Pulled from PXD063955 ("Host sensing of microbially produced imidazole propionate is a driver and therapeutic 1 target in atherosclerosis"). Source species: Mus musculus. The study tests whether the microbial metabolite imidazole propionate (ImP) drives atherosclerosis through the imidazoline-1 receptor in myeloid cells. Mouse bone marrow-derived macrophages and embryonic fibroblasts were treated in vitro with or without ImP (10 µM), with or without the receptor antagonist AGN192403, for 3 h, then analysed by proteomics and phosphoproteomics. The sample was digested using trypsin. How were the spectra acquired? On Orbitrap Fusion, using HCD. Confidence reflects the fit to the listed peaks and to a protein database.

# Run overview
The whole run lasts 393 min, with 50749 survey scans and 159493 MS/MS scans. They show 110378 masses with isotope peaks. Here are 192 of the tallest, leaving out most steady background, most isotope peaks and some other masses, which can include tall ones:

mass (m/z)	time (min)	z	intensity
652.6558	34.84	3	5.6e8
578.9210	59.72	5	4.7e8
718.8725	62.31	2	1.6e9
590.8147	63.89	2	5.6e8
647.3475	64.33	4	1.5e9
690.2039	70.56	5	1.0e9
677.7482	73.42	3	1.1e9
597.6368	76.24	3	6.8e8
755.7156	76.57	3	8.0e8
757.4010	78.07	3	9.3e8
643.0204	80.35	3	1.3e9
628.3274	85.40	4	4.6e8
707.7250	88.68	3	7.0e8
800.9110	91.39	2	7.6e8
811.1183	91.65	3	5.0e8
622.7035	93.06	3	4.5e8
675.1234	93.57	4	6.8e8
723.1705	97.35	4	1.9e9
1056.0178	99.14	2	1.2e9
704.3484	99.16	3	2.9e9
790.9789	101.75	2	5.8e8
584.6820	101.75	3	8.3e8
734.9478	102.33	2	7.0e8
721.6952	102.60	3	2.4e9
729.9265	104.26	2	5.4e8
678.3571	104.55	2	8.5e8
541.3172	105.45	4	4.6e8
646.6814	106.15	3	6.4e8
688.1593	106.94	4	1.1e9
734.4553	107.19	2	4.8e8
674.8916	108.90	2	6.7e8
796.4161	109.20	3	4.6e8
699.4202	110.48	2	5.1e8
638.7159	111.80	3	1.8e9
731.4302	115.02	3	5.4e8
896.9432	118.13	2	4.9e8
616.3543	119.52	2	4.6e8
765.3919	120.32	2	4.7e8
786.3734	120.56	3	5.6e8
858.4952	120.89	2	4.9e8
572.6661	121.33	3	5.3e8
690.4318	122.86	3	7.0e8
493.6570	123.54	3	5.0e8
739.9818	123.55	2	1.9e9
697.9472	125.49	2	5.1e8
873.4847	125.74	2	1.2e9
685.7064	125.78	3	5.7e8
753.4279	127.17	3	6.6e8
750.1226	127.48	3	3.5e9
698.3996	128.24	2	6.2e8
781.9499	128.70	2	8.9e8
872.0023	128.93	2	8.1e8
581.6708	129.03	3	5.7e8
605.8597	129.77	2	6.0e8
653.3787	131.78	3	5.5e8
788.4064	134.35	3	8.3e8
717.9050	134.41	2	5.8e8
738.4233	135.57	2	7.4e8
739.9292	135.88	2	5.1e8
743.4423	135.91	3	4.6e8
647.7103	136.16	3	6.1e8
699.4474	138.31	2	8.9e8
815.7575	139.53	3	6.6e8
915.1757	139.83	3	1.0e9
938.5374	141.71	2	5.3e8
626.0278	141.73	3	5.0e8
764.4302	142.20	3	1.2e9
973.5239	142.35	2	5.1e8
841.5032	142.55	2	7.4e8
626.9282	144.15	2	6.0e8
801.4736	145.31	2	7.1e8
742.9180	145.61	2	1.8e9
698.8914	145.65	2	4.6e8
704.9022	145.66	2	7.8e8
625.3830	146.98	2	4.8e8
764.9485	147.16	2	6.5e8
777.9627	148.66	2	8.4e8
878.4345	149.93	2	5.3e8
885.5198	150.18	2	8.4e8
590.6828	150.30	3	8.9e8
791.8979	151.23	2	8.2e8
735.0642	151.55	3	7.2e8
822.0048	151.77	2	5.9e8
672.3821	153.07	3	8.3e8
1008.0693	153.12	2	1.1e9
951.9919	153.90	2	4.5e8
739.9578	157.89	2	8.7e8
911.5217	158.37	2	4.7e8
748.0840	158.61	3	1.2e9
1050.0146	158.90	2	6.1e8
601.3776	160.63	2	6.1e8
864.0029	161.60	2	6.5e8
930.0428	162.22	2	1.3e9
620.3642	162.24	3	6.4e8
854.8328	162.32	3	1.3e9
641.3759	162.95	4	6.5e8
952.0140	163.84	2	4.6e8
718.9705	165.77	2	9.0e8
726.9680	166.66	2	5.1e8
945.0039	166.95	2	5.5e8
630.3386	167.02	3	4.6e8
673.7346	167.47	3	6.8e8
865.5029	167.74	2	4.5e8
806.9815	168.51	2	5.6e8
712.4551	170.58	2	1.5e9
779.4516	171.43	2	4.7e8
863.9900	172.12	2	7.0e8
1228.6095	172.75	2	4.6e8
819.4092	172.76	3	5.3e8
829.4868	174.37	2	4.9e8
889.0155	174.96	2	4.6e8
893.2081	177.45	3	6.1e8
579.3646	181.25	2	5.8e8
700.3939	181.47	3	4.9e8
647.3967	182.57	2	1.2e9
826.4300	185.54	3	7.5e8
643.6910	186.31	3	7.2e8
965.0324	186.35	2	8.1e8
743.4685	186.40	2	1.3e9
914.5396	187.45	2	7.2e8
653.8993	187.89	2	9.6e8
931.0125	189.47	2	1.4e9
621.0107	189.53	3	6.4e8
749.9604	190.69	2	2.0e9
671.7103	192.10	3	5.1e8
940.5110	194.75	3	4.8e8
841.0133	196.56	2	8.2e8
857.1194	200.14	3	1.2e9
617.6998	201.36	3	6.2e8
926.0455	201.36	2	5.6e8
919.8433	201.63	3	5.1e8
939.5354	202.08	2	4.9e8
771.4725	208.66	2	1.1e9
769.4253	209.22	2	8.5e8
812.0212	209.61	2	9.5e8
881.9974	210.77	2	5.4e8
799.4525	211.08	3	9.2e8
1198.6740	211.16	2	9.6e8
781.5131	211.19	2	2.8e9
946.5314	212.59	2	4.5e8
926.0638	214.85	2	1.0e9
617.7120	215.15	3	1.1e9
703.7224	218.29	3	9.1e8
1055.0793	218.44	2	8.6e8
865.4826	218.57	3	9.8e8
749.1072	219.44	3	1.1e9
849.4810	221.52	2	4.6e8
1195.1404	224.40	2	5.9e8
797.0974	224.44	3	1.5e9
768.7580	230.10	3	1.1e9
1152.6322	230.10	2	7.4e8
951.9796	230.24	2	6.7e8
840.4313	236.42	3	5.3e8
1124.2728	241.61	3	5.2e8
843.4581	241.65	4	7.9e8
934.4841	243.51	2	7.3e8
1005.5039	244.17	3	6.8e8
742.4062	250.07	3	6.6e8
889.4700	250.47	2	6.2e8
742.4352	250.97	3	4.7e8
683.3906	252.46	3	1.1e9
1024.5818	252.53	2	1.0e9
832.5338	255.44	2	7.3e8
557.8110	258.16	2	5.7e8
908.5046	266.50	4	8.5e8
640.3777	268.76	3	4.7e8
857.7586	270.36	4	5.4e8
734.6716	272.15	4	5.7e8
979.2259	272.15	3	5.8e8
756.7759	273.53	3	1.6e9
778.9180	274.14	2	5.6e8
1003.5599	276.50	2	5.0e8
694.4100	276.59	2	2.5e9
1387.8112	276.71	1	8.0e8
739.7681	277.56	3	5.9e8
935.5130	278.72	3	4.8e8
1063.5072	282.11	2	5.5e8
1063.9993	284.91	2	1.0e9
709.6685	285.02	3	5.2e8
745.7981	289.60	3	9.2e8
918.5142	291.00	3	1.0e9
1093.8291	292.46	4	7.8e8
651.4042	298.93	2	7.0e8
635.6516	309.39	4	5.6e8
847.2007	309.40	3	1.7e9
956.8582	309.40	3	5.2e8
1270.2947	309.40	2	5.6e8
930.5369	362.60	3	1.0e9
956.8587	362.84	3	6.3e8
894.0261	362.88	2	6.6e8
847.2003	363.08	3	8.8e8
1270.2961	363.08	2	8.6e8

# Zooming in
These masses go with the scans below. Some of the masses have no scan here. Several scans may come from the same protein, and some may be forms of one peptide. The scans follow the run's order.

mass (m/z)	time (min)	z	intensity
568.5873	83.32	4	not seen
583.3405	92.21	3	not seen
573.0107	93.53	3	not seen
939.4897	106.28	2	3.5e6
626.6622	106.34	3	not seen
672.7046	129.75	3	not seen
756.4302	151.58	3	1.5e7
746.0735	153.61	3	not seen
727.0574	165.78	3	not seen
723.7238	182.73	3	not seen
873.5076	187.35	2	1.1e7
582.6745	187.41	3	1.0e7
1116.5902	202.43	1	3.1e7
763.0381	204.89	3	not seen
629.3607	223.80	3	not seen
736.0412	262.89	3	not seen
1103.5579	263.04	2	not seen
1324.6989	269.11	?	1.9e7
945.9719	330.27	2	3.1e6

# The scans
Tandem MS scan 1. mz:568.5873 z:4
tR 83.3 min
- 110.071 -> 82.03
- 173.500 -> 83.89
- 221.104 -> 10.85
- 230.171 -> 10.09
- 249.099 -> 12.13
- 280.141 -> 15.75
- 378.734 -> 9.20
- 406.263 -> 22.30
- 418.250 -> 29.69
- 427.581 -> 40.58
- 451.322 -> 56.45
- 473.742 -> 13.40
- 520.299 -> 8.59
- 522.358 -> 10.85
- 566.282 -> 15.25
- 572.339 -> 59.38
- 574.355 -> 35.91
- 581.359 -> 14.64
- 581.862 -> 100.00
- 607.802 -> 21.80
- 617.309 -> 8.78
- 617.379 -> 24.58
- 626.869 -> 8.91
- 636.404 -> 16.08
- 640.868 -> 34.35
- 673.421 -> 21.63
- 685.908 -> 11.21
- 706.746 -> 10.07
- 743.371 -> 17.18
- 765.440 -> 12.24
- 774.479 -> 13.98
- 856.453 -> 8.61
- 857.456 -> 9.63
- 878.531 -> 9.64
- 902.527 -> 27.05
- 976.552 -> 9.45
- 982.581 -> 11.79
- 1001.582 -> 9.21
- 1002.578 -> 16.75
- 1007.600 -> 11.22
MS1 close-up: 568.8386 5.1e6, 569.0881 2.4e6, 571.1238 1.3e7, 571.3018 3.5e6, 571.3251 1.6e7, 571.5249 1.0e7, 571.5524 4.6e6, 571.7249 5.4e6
Call: [TMTpro]-QK[TMTpro]YDHLLENAK[TMTpro]
Estimated confidence: firm
Close rivals: n/a
Source protein: Centrosomal protein of 55 kDa (Cep55, Q8BT07)
Interpreted peaks: 110.071 imm H | 572.339 b4++ | 451.322 y1+ | 427.581 b5+++ | 640.868 b5++ | 636.404 y3+ | 765.440 y4+ | 522.358 y2+ | 878.531 y5+

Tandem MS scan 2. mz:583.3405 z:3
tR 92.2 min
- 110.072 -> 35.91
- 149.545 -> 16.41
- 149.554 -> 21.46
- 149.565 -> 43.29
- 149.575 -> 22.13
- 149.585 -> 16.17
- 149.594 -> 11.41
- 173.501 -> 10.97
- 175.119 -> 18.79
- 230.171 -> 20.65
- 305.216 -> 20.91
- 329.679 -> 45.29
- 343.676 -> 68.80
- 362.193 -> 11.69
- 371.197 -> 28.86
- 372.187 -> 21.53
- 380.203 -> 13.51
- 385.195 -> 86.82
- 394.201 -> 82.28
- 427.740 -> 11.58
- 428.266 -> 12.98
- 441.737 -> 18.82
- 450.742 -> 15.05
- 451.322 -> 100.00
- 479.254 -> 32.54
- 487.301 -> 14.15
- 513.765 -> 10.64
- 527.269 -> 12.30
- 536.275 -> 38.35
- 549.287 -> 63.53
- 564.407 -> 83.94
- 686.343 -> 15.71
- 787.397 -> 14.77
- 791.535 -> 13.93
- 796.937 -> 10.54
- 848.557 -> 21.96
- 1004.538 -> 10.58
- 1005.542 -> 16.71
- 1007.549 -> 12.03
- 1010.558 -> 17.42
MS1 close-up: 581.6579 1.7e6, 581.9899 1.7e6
Call: [TMTpro]-EDHTLGNIIK[TMTpro]
Estimated confidence: good
Close rivals: n/a
Source protein: DNA-directed RNA polymerase II subunit RPB11 (Polr2j, O08740)
Interpreted peaks: 451.322 y1+ | 385.195 b4-H2O++ | 564.407 y2+ | 394.201 b4++ | 343.676 b3++ | 549.287 b2+ | 536.275 b7++ | 110.072 imm H | 479.254 b6++ | 848.557 y5+ | 305.216 whole tag | 441.737 b5-H2O++ | 686.343 b3+ | 450.742 b5++ | 787.397 b4+ | 791.535 y4+ | 527.269 b7-H2O++

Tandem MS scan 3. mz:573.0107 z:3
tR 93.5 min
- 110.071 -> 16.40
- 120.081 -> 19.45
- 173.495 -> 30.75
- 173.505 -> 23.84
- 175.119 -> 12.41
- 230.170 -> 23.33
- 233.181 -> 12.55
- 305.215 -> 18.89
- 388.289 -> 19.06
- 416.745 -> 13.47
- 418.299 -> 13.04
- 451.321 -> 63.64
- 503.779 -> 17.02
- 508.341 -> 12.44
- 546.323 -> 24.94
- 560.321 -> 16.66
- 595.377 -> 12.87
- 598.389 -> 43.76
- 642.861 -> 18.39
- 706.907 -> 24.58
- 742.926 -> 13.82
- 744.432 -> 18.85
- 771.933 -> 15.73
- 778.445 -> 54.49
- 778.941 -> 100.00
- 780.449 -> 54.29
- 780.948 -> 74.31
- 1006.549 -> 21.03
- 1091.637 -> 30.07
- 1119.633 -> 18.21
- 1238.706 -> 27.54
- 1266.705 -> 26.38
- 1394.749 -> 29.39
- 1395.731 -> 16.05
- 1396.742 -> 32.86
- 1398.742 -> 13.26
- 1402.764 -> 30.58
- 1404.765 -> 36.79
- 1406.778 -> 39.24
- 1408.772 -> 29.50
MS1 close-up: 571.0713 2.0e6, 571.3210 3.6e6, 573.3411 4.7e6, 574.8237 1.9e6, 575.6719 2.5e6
Call: [TMTpro]-LREESSIFK[TMTpro]
Estimated confidence: firm
Close rivals: n/a
Source protein: Centrosomal protein of 55 kDa (Cep55, Q8BT07)
Interpreted peaks: 451.321 y1+ | 598.389 y2+ | 1091.637 a7+ | 1238.706 a8+ | 1266.705 b8+ | 1006.549 b6+ | 120.081 imm F | 305.215 whole tag | 1119.633 b7+ | 503.779 b6++ | 560.321 b7++ | 416.745 b4++ | 418.299 b1+

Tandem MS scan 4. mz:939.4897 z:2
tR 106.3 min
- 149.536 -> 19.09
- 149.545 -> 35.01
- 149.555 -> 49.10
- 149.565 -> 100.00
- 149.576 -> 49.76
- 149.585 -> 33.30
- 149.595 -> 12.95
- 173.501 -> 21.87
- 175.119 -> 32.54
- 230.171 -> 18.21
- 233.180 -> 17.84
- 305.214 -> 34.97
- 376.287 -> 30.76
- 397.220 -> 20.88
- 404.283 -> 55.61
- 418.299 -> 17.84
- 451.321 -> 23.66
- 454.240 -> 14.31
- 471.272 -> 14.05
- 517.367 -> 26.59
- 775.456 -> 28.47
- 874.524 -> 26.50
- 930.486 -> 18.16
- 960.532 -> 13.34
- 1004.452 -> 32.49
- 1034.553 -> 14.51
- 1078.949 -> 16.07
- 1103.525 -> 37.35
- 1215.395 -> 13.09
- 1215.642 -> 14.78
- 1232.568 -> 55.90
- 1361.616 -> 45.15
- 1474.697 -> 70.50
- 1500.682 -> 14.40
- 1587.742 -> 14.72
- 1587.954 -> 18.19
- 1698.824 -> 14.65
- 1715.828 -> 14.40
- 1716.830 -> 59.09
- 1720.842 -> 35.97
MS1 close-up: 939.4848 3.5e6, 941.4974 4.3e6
Call: [TMTpro]-VLEEVC[Carbamidomethyl]ASSQGPAAR
Estimated confidence: firm
Close rivals: n/a
Source protein: RRP12-like protein (Rrp12, Q6P5B0)
Interpreted peaks: 1474.697 y14+ | 1232.568 y12+ | 404.283 b1+ | 1361.616 y13+ | 1103.525 y11+ | 305.214 whole tag | 175.119 y1+ | 1004.452 y10+ | 376.287 a1+ | 775.456 b4+ | 517.367 b2+ | 874.524 b5+ | 397.220 y4-NH3+ | 930.486 prec-H2O++ | 1034.553 b6+ | 454.240 y5-NH3+ | 471.272 y5+

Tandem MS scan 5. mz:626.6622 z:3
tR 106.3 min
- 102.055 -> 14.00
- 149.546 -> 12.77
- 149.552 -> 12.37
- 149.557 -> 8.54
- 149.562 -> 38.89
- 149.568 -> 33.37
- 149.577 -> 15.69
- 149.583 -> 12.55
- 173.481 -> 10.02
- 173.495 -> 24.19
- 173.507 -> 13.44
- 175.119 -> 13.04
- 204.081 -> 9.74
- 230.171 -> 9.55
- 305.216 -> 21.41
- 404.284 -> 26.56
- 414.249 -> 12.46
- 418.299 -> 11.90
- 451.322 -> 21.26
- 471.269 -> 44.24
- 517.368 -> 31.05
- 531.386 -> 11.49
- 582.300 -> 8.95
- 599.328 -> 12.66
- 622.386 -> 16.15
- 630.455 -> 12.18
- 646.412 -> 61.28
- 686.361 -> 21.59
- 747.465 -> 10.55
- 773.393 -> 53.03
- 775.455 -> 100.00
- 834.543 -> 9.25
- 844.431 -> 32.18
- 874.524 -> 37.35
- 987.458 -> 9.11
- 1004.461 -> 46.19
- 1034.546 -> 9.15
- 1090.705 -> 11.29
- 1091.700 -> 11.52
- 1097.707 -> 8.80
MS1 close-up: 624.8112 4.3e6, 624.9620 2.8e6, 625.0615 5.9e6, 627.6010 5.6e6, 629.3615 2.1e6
Same neutral mass as scan 4, in a different charge state and at about the same time. Recurring here: that scan's b1+, b2+, b4+, b5+, b6+, y1+, y5+ and y10+.
Call: [TMTpro]-VLEEVC[Carbamidomethyl]ASSQGPAAR
Estimated confidence: firm
Close rivals: n/a
Source protein: RRP12-like protein (Rrp12, Q6P5B0)
Interpreted peaks: 775.455 b4+ | 646.412 b3+ | 773.393 y8+ | 1004.461 y10+ | 471.269 y5+ | 874.524 b5+ | 844.431 y9+ | 517.368 b2+ | 404.284 b1+ | 686.361 y7+ | 305.216 whole tag | 102.055 imm E | 175.119 y1+ | 599.328 y6+ | 414.249 y4+ | 1034.546 b6+ | 582.300 y6-NH3+

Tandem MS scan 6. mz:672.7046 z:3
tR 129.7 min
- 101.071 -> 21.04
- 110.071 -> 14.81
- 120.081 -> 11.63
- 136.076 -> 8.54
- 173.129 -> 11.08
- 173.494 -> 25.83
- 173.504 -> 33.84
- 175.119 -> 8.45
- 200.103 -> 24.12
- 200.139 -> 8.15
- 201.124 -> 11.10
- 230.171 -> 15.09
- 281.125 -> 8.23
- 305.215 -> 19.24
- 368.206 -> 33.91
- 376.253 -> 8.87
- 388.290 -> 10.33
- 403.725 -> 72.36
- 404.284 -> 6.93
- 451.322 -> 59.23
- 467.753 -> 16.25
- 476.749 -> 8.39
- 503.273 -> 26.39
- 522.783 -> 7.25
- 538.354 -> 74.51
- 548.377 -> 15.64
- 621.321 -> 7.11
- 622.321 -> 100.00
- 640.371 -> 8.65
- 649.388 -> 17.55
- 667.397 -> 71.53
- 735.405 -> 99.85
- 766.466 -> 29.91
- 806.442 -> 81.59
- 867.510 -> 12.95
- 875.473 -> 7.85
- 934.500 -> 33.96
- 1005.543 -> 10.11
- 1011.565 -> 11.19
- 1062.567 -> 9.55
Call: [TMTpro]-AMDLAQAGSTVESK[TMTpro]
Estimated confidence: firm
Close rivals: n/a
Source protein: RRP12-like protein (Rrp12, Q6P5B0)
Interpreted peaks: 622.321 b3+ | 735.405 b4+ | 806.442 b5+ | 538.354 y2+ | 667.397 y3+ | 451.322 y1+ | 934.500 b6+ | 766.466 y4+ | 200.103 internal AQ | 101.071 imm Q | 305.215 whole tag | 649.388 y3-H2O+ | 867.510 y5+ | 1011.565 y7+ | 201.124 internal TV | 173.129 internal TV-CO | 1005.543 b7+ | 1062.567 b8+ | 376.253 b1+

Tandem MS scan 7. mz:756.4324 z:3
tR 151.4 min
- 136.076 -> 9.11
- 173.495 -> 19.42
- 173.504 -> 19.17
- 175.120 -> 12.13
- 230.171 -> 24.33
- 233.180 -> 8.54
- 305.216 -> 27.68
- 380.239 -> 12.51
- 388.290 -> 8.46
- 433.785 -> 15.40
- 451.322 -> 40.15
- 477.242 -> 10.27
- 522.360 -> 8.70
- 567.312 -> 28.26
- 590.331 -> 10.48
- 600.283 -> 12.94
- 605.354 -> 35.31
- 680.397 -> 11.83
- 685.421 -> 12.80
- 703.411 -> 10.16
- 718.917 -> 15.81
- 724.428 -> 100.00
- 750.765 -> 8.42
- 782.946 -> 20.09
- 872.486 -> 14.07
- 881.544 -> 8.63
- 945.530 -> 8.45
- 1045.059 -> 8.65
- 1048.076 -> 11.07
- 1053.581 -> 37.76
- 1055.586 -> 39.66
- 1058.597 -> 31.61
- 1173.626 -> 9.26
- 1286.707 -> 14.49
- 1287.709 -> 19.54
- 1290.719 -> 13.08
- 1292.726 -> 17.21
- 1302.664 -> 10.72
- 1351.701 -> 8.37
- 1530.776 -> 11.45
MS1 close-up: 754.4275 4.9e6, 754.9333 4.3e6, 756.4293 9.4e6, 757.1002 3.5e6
Call: [TMTpro]-K[TMTpro]EVEDLNQLLSSQR
Estimated confidence: firm
Close rivals: n/a
Source protein: Centrosomal protein of 55 kDa (Cep55, Q8BT07)
Interpreted peaks: 605.354 b5++ | 1058.597 y9+ | 305.216 whole tag | 782.946 b8++ | 718.917 b7++ | 433.785 b2++ | 175.120 y1+ | 1530.776 y13+ | 1302.664 y11+ | 590.331 y5+ | 477.242 y4+ | 703.411 y6+ | 1173.626 y10+ | 750.765 prec-NH3+++

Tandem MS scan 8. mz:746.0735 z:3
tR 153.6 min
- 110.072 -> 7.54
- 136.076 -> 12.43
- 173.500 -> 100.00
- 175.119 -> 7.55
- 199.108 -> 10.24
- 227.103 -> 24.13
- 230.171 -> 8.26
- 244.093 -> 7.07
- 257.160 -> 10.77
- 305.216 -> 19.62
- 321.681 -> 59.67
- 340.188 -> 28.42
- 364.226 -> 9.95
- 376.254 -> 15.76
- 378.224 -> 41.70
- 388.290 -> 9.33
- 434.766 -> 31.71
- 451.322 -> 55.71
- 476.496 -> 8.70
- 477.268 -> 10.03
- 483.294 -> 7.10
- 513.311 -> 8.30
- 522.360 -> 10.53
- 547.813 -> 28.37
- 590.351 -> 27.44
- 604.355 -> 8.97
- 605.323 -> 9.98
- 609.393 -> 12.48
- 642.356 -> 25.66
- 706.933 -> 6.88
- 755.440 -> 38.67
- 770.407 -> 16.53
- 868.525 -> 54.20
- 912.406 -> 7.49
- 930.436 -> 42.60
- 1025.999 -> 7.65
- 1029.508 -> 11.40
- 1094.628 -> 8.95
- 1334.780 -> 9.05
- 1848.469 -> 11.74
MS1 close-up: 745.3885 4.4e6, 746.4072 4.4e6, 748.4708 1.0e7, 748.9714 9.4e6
Call: [TMTpro]-AHEILPELVC[Carbamidomethyl]C[Carbamidomethyl]SAK[TMTpro] as its M+1 isotope
Estimated confidence: good
Close rivals: n/a
Source protein: T-complex protein 1 subunit theta (Cct8, P42932)
Interpreted peaks: 321.681 b3++ | 451.322 y1+ | 868.525 b5+ | 378.224 b4++ | 755.440 b4+ | 434.766 b5++ | 340.188 internal LPE | 547.813 b7++ | 642.356 b3+ | 227.103 internal PE | 305.216 whole tag | 376.254 b1+ | 609.393 y3+ | 257.160 b2++ | 522.360 y2+ | 199.108 internal PE-CO | 604.355 b8++ | 1094.628 b7+ | 513.311 b2+ | 110.072 imm H | 483.294 b6++

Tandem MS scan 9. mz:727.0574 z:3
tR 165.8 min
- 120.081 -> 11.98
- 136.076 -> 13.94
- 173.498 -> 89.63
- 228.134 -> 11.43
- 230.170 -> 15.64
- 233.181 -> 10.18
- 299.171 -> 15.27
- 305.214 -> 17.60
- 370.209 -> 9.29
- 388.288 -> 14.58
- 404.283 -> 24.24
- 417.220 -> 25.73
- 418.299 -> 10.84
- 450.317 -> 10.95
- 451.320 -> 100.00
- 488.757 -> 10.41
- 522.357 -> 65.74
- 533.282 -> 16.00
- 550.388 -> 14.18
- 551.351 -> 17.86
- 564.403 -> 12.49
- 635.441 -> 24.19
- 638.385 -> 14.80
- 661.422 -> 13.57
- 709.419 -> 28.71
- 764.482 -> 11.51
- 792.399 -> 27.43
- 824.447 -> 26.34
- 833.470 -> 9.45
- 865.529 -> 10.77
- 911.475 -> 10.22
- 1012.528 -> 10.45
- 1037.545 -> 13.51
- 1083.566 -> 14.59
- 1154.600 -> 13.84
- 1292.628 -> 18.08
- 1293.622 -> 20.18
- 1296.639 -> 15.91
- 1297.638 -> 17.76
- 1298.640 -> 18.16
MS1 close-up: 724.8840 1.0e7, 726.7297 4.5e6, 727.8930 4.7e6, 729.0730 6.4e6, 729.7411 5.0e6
Call: [TMTpro]-VFSAN[Deamidated]STAAC[Carbamidomethyl]TELAK[TMTpro]
Estimated confidence: firm
Close rivals: n/a
Source protein: Phosphoribosyl pyrophosphate synthase-associated protein 1 (Prpsap1, Q9D0M1)
Interpreted peaks: 451.320 y1+ | 522.357 y2+ | 709.419 b4+ | 824.447 b5+ | 404.283 b1+ | 635.441 y3+ | 551.351 b2+ | 305.214 whole tag | 638.385 b3+ | 1083.566 b8+ | 1154.600 b9+ | 120.081 imm F | 764.482 y4+ | 865.529 y5+ | 1012.528 b7+ | 911.475 b6+

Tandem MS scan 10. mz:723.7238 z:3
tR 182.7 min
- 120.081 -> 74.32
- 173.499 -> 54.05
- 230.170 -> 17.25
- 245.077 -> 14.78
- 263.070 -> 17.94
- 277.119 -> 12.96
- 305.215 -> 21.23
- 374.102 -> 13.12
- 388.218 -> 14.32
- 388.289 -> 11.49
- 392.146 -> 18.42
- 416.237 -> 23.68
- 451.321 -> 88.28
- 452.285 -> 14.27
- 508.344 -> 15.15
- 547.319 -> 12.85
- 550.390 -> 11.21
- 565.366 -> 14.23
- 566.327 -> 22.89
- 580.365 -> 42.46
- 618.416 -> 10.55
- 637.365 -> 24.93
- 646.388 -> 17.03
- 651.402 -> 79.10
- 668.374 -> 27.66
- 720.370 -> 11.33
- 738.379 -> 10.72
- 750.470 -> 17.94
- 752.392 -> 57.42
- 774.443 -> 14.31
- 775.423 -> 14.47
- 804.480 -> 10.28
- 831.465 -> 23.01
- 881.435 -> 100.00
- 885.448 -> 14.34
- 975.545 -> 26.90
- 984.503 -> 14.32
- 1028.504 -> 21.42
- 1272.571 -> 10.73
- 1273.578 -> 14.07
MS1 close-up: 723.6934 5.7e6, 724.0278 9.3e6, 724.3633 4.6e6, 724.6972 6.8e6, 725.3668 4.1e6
Call: [TMTpro]-VTLADGNPLGC[Carbamidomethyl]VC[Carbamidomethyl]GK[TMTpro]
Estimated confidence: firm
Close rivals: n/a
Source protein: Inositol 1,4,5-trisphosphate receptor-interacting protein (Itprip, Q3TNL8)
Interpreted peaks: 451.321 y1+ | 668.374 y3+ | 975.545 b7+ | 305.215 whole tag | 508.344 y2+ | 984.503 y6+ | 618.416 b3+ | 804.480 b5+
Looks chimeric with: [TMTpro]-FNADEFEDM[Oxidation]VAEK[TMTpro]/3 at m/z 723.69, with 566.327 b2+ | 580.365 y2+ | 637.365 b3+ | 651.402 y3+ | 750.470 y4+ | 752.392 b4+ | 881.435 b5+ | 1028.504 b6+ | 1272.571 b8+

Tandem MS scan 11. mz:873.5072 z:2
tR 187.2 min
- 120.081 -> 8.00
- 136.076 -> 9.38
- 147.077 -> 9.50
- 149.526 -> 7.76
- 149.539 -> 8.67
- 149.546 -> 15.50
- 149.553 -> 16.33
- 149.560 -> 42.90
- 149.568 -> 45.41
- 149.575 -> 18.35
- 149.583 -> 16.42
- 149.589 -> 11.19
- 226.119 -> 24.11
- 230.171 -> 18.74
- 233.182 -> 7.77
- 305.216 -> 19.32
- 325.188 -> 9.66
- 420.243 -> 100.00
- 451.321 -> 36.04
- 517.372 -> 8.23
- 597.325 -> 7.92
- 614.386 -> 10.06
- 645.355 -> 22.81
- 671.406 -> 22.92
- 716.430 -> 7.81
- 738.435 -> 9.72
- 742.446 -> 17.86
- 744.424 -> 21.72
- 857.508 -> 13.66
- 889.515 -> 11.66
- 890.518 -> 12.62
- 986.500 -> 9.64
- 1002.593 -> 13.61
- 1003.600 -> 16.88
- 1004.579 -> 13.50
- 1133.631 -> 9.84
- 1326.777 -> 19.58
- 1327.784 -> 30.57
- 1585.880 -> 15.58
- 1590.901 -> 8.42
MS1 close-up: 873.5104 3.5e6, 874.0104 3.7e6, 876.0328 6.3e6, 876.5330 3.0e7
Call: [TMTpro]-DPQVLFAGYK[TMTpro]
Estimated confidence: firm
Close rivals: n/a
Source protein: DNA-directed RNA polymerase II subunit RPB11 (Polr2j, O08740)
Interpreted peaks: 420.243 b1+ | 451.321 y1+ | 1327.784 y9+ isotope | 226.119 internal PQ | 671.406 y3+ | 645.355 b3+ | 744.424 b4+ | 1326.777 y9+ | 305.216 whole tag | 742.446 y4+ | 1003.600 y6+ isotope | 857.508 b5+ | 1002.593 y6+ | 1004.579 b6+ | 890.518 y5+ isotope | 889.515 y5+ | 614.386 y2+ | 325.188 internal PQV | 136.076 imm Y | 120.081 imm F | 716.430 a4+

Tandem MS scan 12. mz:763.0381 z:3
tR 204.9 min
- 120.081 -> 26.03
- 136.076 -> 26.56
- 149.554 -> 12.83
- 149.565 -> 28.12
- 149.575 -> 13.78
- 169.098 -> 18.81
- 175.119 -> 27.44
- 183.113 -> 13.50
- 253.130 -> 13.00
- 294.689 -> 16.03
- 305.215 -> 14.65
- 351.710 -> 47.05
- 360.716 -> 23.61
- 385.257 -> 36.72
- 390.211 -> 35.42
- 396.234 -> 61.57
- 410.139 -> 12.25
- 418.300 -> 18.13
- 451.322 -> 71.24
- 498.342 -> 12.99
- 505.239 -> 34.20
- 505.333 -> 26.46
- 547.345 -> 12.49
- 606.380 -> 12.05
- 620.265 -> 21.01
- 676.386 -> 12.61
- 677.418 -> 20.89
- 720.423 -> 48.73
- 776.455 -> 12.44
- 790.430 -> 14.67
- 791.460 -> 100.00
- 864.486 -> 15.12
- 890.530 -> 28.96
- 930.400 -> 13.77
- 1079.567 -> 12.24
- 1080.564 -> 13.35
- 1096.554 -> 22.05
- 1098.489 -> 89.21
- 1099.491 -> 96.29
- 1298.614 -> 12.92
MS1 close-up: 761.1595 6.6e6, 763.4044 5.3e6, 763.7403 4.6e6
Call: [TMTpro]-LEEGGSC[Carbamidomethyl]GNSSEMFLPLR
Estimated confidence: firm
Close rivals: n/a
Source protein: B-cell lymphoma/leukemia 10 (Bcl10, Q9Z0H7)
Interpreted peaks: 385.257 y3+ | 175.119 y1+ | 120.081 imm F | 418.300 b1+ | 790.430 b5+ | 305.215 whole tag | 1080.564 y9+ isotope | 498.342 y4+ | 676.386 b3+ | 547.345 b2+ | 776.455 y6+ | 1079.567 y9+

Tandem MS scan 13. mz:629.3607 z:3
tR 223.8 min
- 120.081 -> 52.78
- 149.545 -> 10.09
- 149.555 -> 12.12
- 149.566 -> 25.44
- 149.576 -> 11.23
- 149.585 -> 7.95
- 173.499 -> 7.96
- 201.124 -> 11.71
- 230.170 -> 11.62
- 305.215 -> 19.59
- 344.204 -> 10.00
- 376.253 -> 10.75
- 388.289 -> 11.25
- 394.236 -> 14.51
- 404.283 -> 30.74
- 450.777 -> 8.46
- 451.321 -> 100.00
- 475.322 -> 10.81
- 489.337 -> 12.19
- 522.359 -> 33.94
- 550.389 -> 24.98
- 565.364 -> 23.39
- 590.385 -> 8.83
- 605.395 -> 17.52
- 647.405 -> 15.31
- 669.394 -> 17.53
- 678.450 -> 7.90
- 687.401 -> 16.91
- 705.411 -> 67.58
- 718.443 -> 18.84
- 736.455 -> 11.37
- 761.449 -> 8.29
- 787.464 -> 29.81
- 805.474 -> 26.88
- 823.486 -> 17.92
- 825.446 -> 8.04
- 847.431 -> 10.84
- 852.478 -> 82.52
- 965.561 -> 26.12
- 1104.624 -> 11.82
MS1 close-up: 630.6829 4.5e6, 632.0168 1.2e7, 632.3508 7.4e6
Call: [TMTpro]-VPN[Deamidated]AC[Carbamidomethyl]LFTINK[TMTpro]
Estimated confidence: good
Close rivals: n/a
Source protein: DNA-directed RNA polymerase II subunit RPB11 (Polr2j, O08740)
Interpreted peaks: 451.321 y1+ | 120.081 imm F | 404.283 b1+ | 565.364 y2+ | 305.215 whole tag | 669.394 b4-H2O+ | 687.401 b4+ | 847.431 b5+ | 678.450 y3+

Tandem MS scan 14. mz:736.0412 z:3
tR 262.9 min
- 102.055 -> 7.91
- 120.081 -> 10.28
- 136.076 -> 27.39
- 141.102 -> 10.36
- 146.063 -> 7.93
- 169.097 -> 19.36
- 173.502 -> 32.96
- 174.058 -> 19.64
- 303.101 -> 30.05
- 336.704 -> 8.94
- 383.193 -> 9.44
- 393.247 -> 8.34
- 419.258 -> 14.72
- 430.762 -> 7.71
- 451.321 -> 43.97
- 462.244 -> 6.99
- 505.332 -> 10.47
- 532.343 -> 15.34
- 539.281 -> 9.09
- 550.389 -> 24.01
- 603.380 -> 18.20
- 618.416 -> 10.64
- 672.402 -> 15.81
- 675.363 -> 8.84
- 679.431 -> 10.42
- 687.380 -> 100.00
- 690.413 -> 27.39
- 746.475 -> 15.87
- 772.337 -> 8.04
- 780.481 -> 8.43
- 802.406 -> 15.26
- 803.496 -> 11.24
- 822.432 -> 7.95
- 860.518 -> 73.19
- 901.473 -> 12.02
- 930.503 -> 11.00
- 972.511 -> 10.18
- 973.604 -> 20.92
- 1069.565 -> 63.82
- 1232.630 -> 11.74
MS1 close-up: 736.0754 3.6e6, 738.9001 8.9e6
Call: [Acetyl]-MEAPAPSLTEEDLTEVK[TMTpro]
Estimated confidence: good
Close rivals: n/a
Source protein: B-cell lymphoma/leukemia 10 (Bcl10, Q9Z0H7)
Interpreted peaks: 451.321 y1+ | 303.101 b2+ | 550.389 y2+ | 174.058 b1+ | 679.431 y3+ | 675.363 y9-H2O++ | 780.481 y4+ | 146.063 a1+ | 102.055 imm E

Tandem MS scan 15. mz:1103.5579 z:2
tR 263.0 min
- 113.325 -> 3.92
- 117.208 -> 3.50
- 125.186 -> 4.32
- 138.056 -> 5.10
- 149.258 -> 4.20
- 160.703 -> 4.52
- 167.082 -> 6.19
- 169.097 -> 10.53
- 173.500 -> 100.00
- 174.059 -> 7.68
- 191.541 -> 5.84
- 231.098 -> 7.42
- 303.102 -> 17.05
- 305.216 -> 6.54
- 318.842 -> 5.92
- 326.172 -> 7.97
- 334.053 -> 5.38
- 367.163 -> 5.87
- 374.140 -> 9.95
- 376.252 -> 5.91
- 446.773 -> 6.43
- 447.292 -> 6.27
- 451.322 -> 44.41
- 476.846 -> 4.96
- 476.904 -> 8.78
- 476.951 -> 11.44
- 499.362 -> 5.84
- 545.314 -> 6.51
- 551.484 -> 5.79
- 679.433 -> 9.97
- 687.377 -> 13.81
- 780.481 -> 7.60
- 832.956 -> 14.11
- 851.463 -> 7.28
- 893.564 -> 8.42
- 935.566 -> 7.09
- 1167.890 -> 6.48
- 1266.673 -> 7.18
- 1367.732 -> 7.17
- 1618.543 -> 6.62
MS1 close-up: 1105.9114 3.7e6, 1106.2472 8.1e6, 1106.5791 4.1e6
The same neutral mass as scan 14, in a different charge state and at about the same time. The peaks in common include scan 14's b1+, b2+, y1+, y3+ and y4+.
Call: [Acetyl]-MEAPAPSLTEEDLTEVK[TMTpro]
Estimated confidence: firm
Close rivals: n/a
Source protein: B-cell lymphoma/leukemia 10 (Bcl10, Q9Z0H7)
Interpreted peaks: 451.322 y1+ | 303.102 b2+ | 832.956 y12++ | 679.433 y3+ | 374.140 b3+ | 893.564 y5+ | 174.059 b1+ | 780.481 y4+ | 1266.673 y8+ | 1367.732 y9+ | 305.216 whole tag

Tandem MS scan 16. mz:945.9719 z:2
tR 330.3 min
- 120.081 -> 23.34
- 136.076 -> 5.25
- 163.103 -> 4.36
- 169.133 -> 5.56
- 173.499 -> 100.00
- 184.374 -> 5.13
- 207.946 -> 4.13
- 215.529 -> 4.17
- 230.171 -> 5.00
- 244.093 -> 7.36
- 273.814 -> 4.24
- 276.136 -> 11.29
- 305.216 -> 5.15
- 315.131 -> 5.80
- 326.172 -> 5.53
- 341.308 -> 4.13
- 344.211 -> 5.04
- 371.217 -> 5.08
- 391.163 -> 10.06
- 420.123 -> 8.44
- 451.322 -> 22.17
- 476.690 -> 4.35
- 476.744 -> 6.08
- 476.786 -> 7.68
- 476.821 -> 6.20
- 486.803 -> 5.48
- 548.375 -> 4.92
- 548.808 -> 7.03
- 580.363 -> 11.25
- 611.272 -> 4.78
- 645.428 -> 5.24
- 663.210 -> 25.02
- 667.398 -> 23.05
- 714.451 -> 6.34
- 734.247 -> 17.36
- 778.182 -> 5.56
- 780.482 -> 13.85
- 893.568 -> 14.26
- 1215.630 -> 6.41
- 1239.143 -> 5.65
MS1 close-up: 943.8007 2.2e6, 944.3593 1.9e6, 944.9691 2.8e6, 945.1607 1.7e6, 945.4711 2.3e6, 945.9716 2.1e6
Call: [TMTpro]-C[Carbamidomethyl]NSDESNLSEK[TMTpro]
Estimated confidence: good
Close rivals: n/a
Source protein: B-cell lymphoma/leukemia 10 (Bcl10, Q9Z0H7)
Interpreted peaks: 667.398 y3+ | 451.322 y1+ | 780.482 y4+ | 580.363 y2+ | 305.216 whole tag

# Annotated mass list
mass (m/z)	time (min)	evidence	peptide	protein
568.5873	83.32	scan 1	[TMTpro]-QK[TMTpro]YDHLLENAK[TMTpro]	Cep55
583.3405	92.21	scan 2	[TMTpro]-EDHTLGNIIK[TMTpro]	Polr2j
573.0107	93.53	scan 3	[TMTpro]-LREESSIFK[TMTpro]	Cep55
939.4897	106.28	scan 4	[TMTpro]-VLEEVC[Carbamidomethyl]ASSQGPAAR	Rrp12
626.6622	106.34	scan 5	[TMTpro]-VLEEVC[Carbamidomethyl]ASSQGPAAR	Rrp12
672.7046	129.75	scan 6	[TMTpro]-AMDLAQAGSTVESK[TMTpro]	Rrp12
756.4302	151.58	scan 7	[TMTpro]-K[TMTpro]EVEDLNQLLSSQR	Cep55
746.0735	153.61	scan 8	[TMTpro]-AHEILPELVC[Carbamidomethyl]C[Carbamidomethyl]SAK[TMTpro] as its M+1 isotope	Cct8
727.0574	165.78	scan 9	[TMTpro]-VFSAN[Deamidated]STAAC[Carbamidomethyl]TELAK[TMTpro]	Prpsap1
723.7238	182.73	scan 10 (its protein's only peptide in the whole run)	[TMTpro]-VTLADGNPLGC[Carbamidomethyl]VC[Carbamidomethyl]GK[TMTpro]	Itprip (rests on one peptide)
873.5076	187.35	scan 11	[TMTpro]-DPQVLFAGYK[TMTpro]	Polr2j
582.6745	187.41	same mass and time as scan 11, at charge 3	[TMTpro]-DPQVLFAGYK[TMTpro]	Polr2j
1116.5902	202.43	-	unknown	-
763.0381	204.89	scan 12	[TMTpro]-LEEGGSC[Carbamidomethyl]GNSSEMFLPLR	Bcl10
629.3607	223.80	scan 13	[TMTpro]-VPN[Deamidated]AC[Carbamidomethyl]LFTINK[TMTpro]	Polr2j
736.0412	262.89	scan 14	[Acetyl]-MEAPAPSLTEEDLTEVK[TMTpro]	Bcl10
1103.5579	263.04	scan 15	[Acetyl]-MEAPAPSLTEEDLTEVK[TMTpro]	Bcl10
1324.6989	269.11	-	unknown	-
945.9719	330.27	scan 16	[TMTpro]-C[Carbamidomethyl]NSDESNLSEK[TMTpro]	Bcl10

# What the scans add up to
- Scans 1, 3 and 7: 3 peptides of Centrosomal protein of 55 kDa (Cep55, Q8BT07). These scans cover residues 234-244, 273-286 and 306-314 of its 462 residues.
- Scans 2, 11 and 13: 3 peptides of DNA-directed RNA polymerase II subunit RPB11 (Polr2j, O08740). These scans cover residues 27-47 and 53-62 of its 117 residues.
- Scans 4, 5 and 6: 2 peptides of RRP12-like protein (Rrp12, Q6P5B0). These scans cover residues 601-614 and 795-809 of its 1295 residues.
- Scans 12, 14, 15 and 16: 3 peptides of B-cell lymphoma/leukemia 10 (Bcl10, Q9Z0H7). These scans cover residues 1-17, 136-146 and 209-226 of its 233 residues.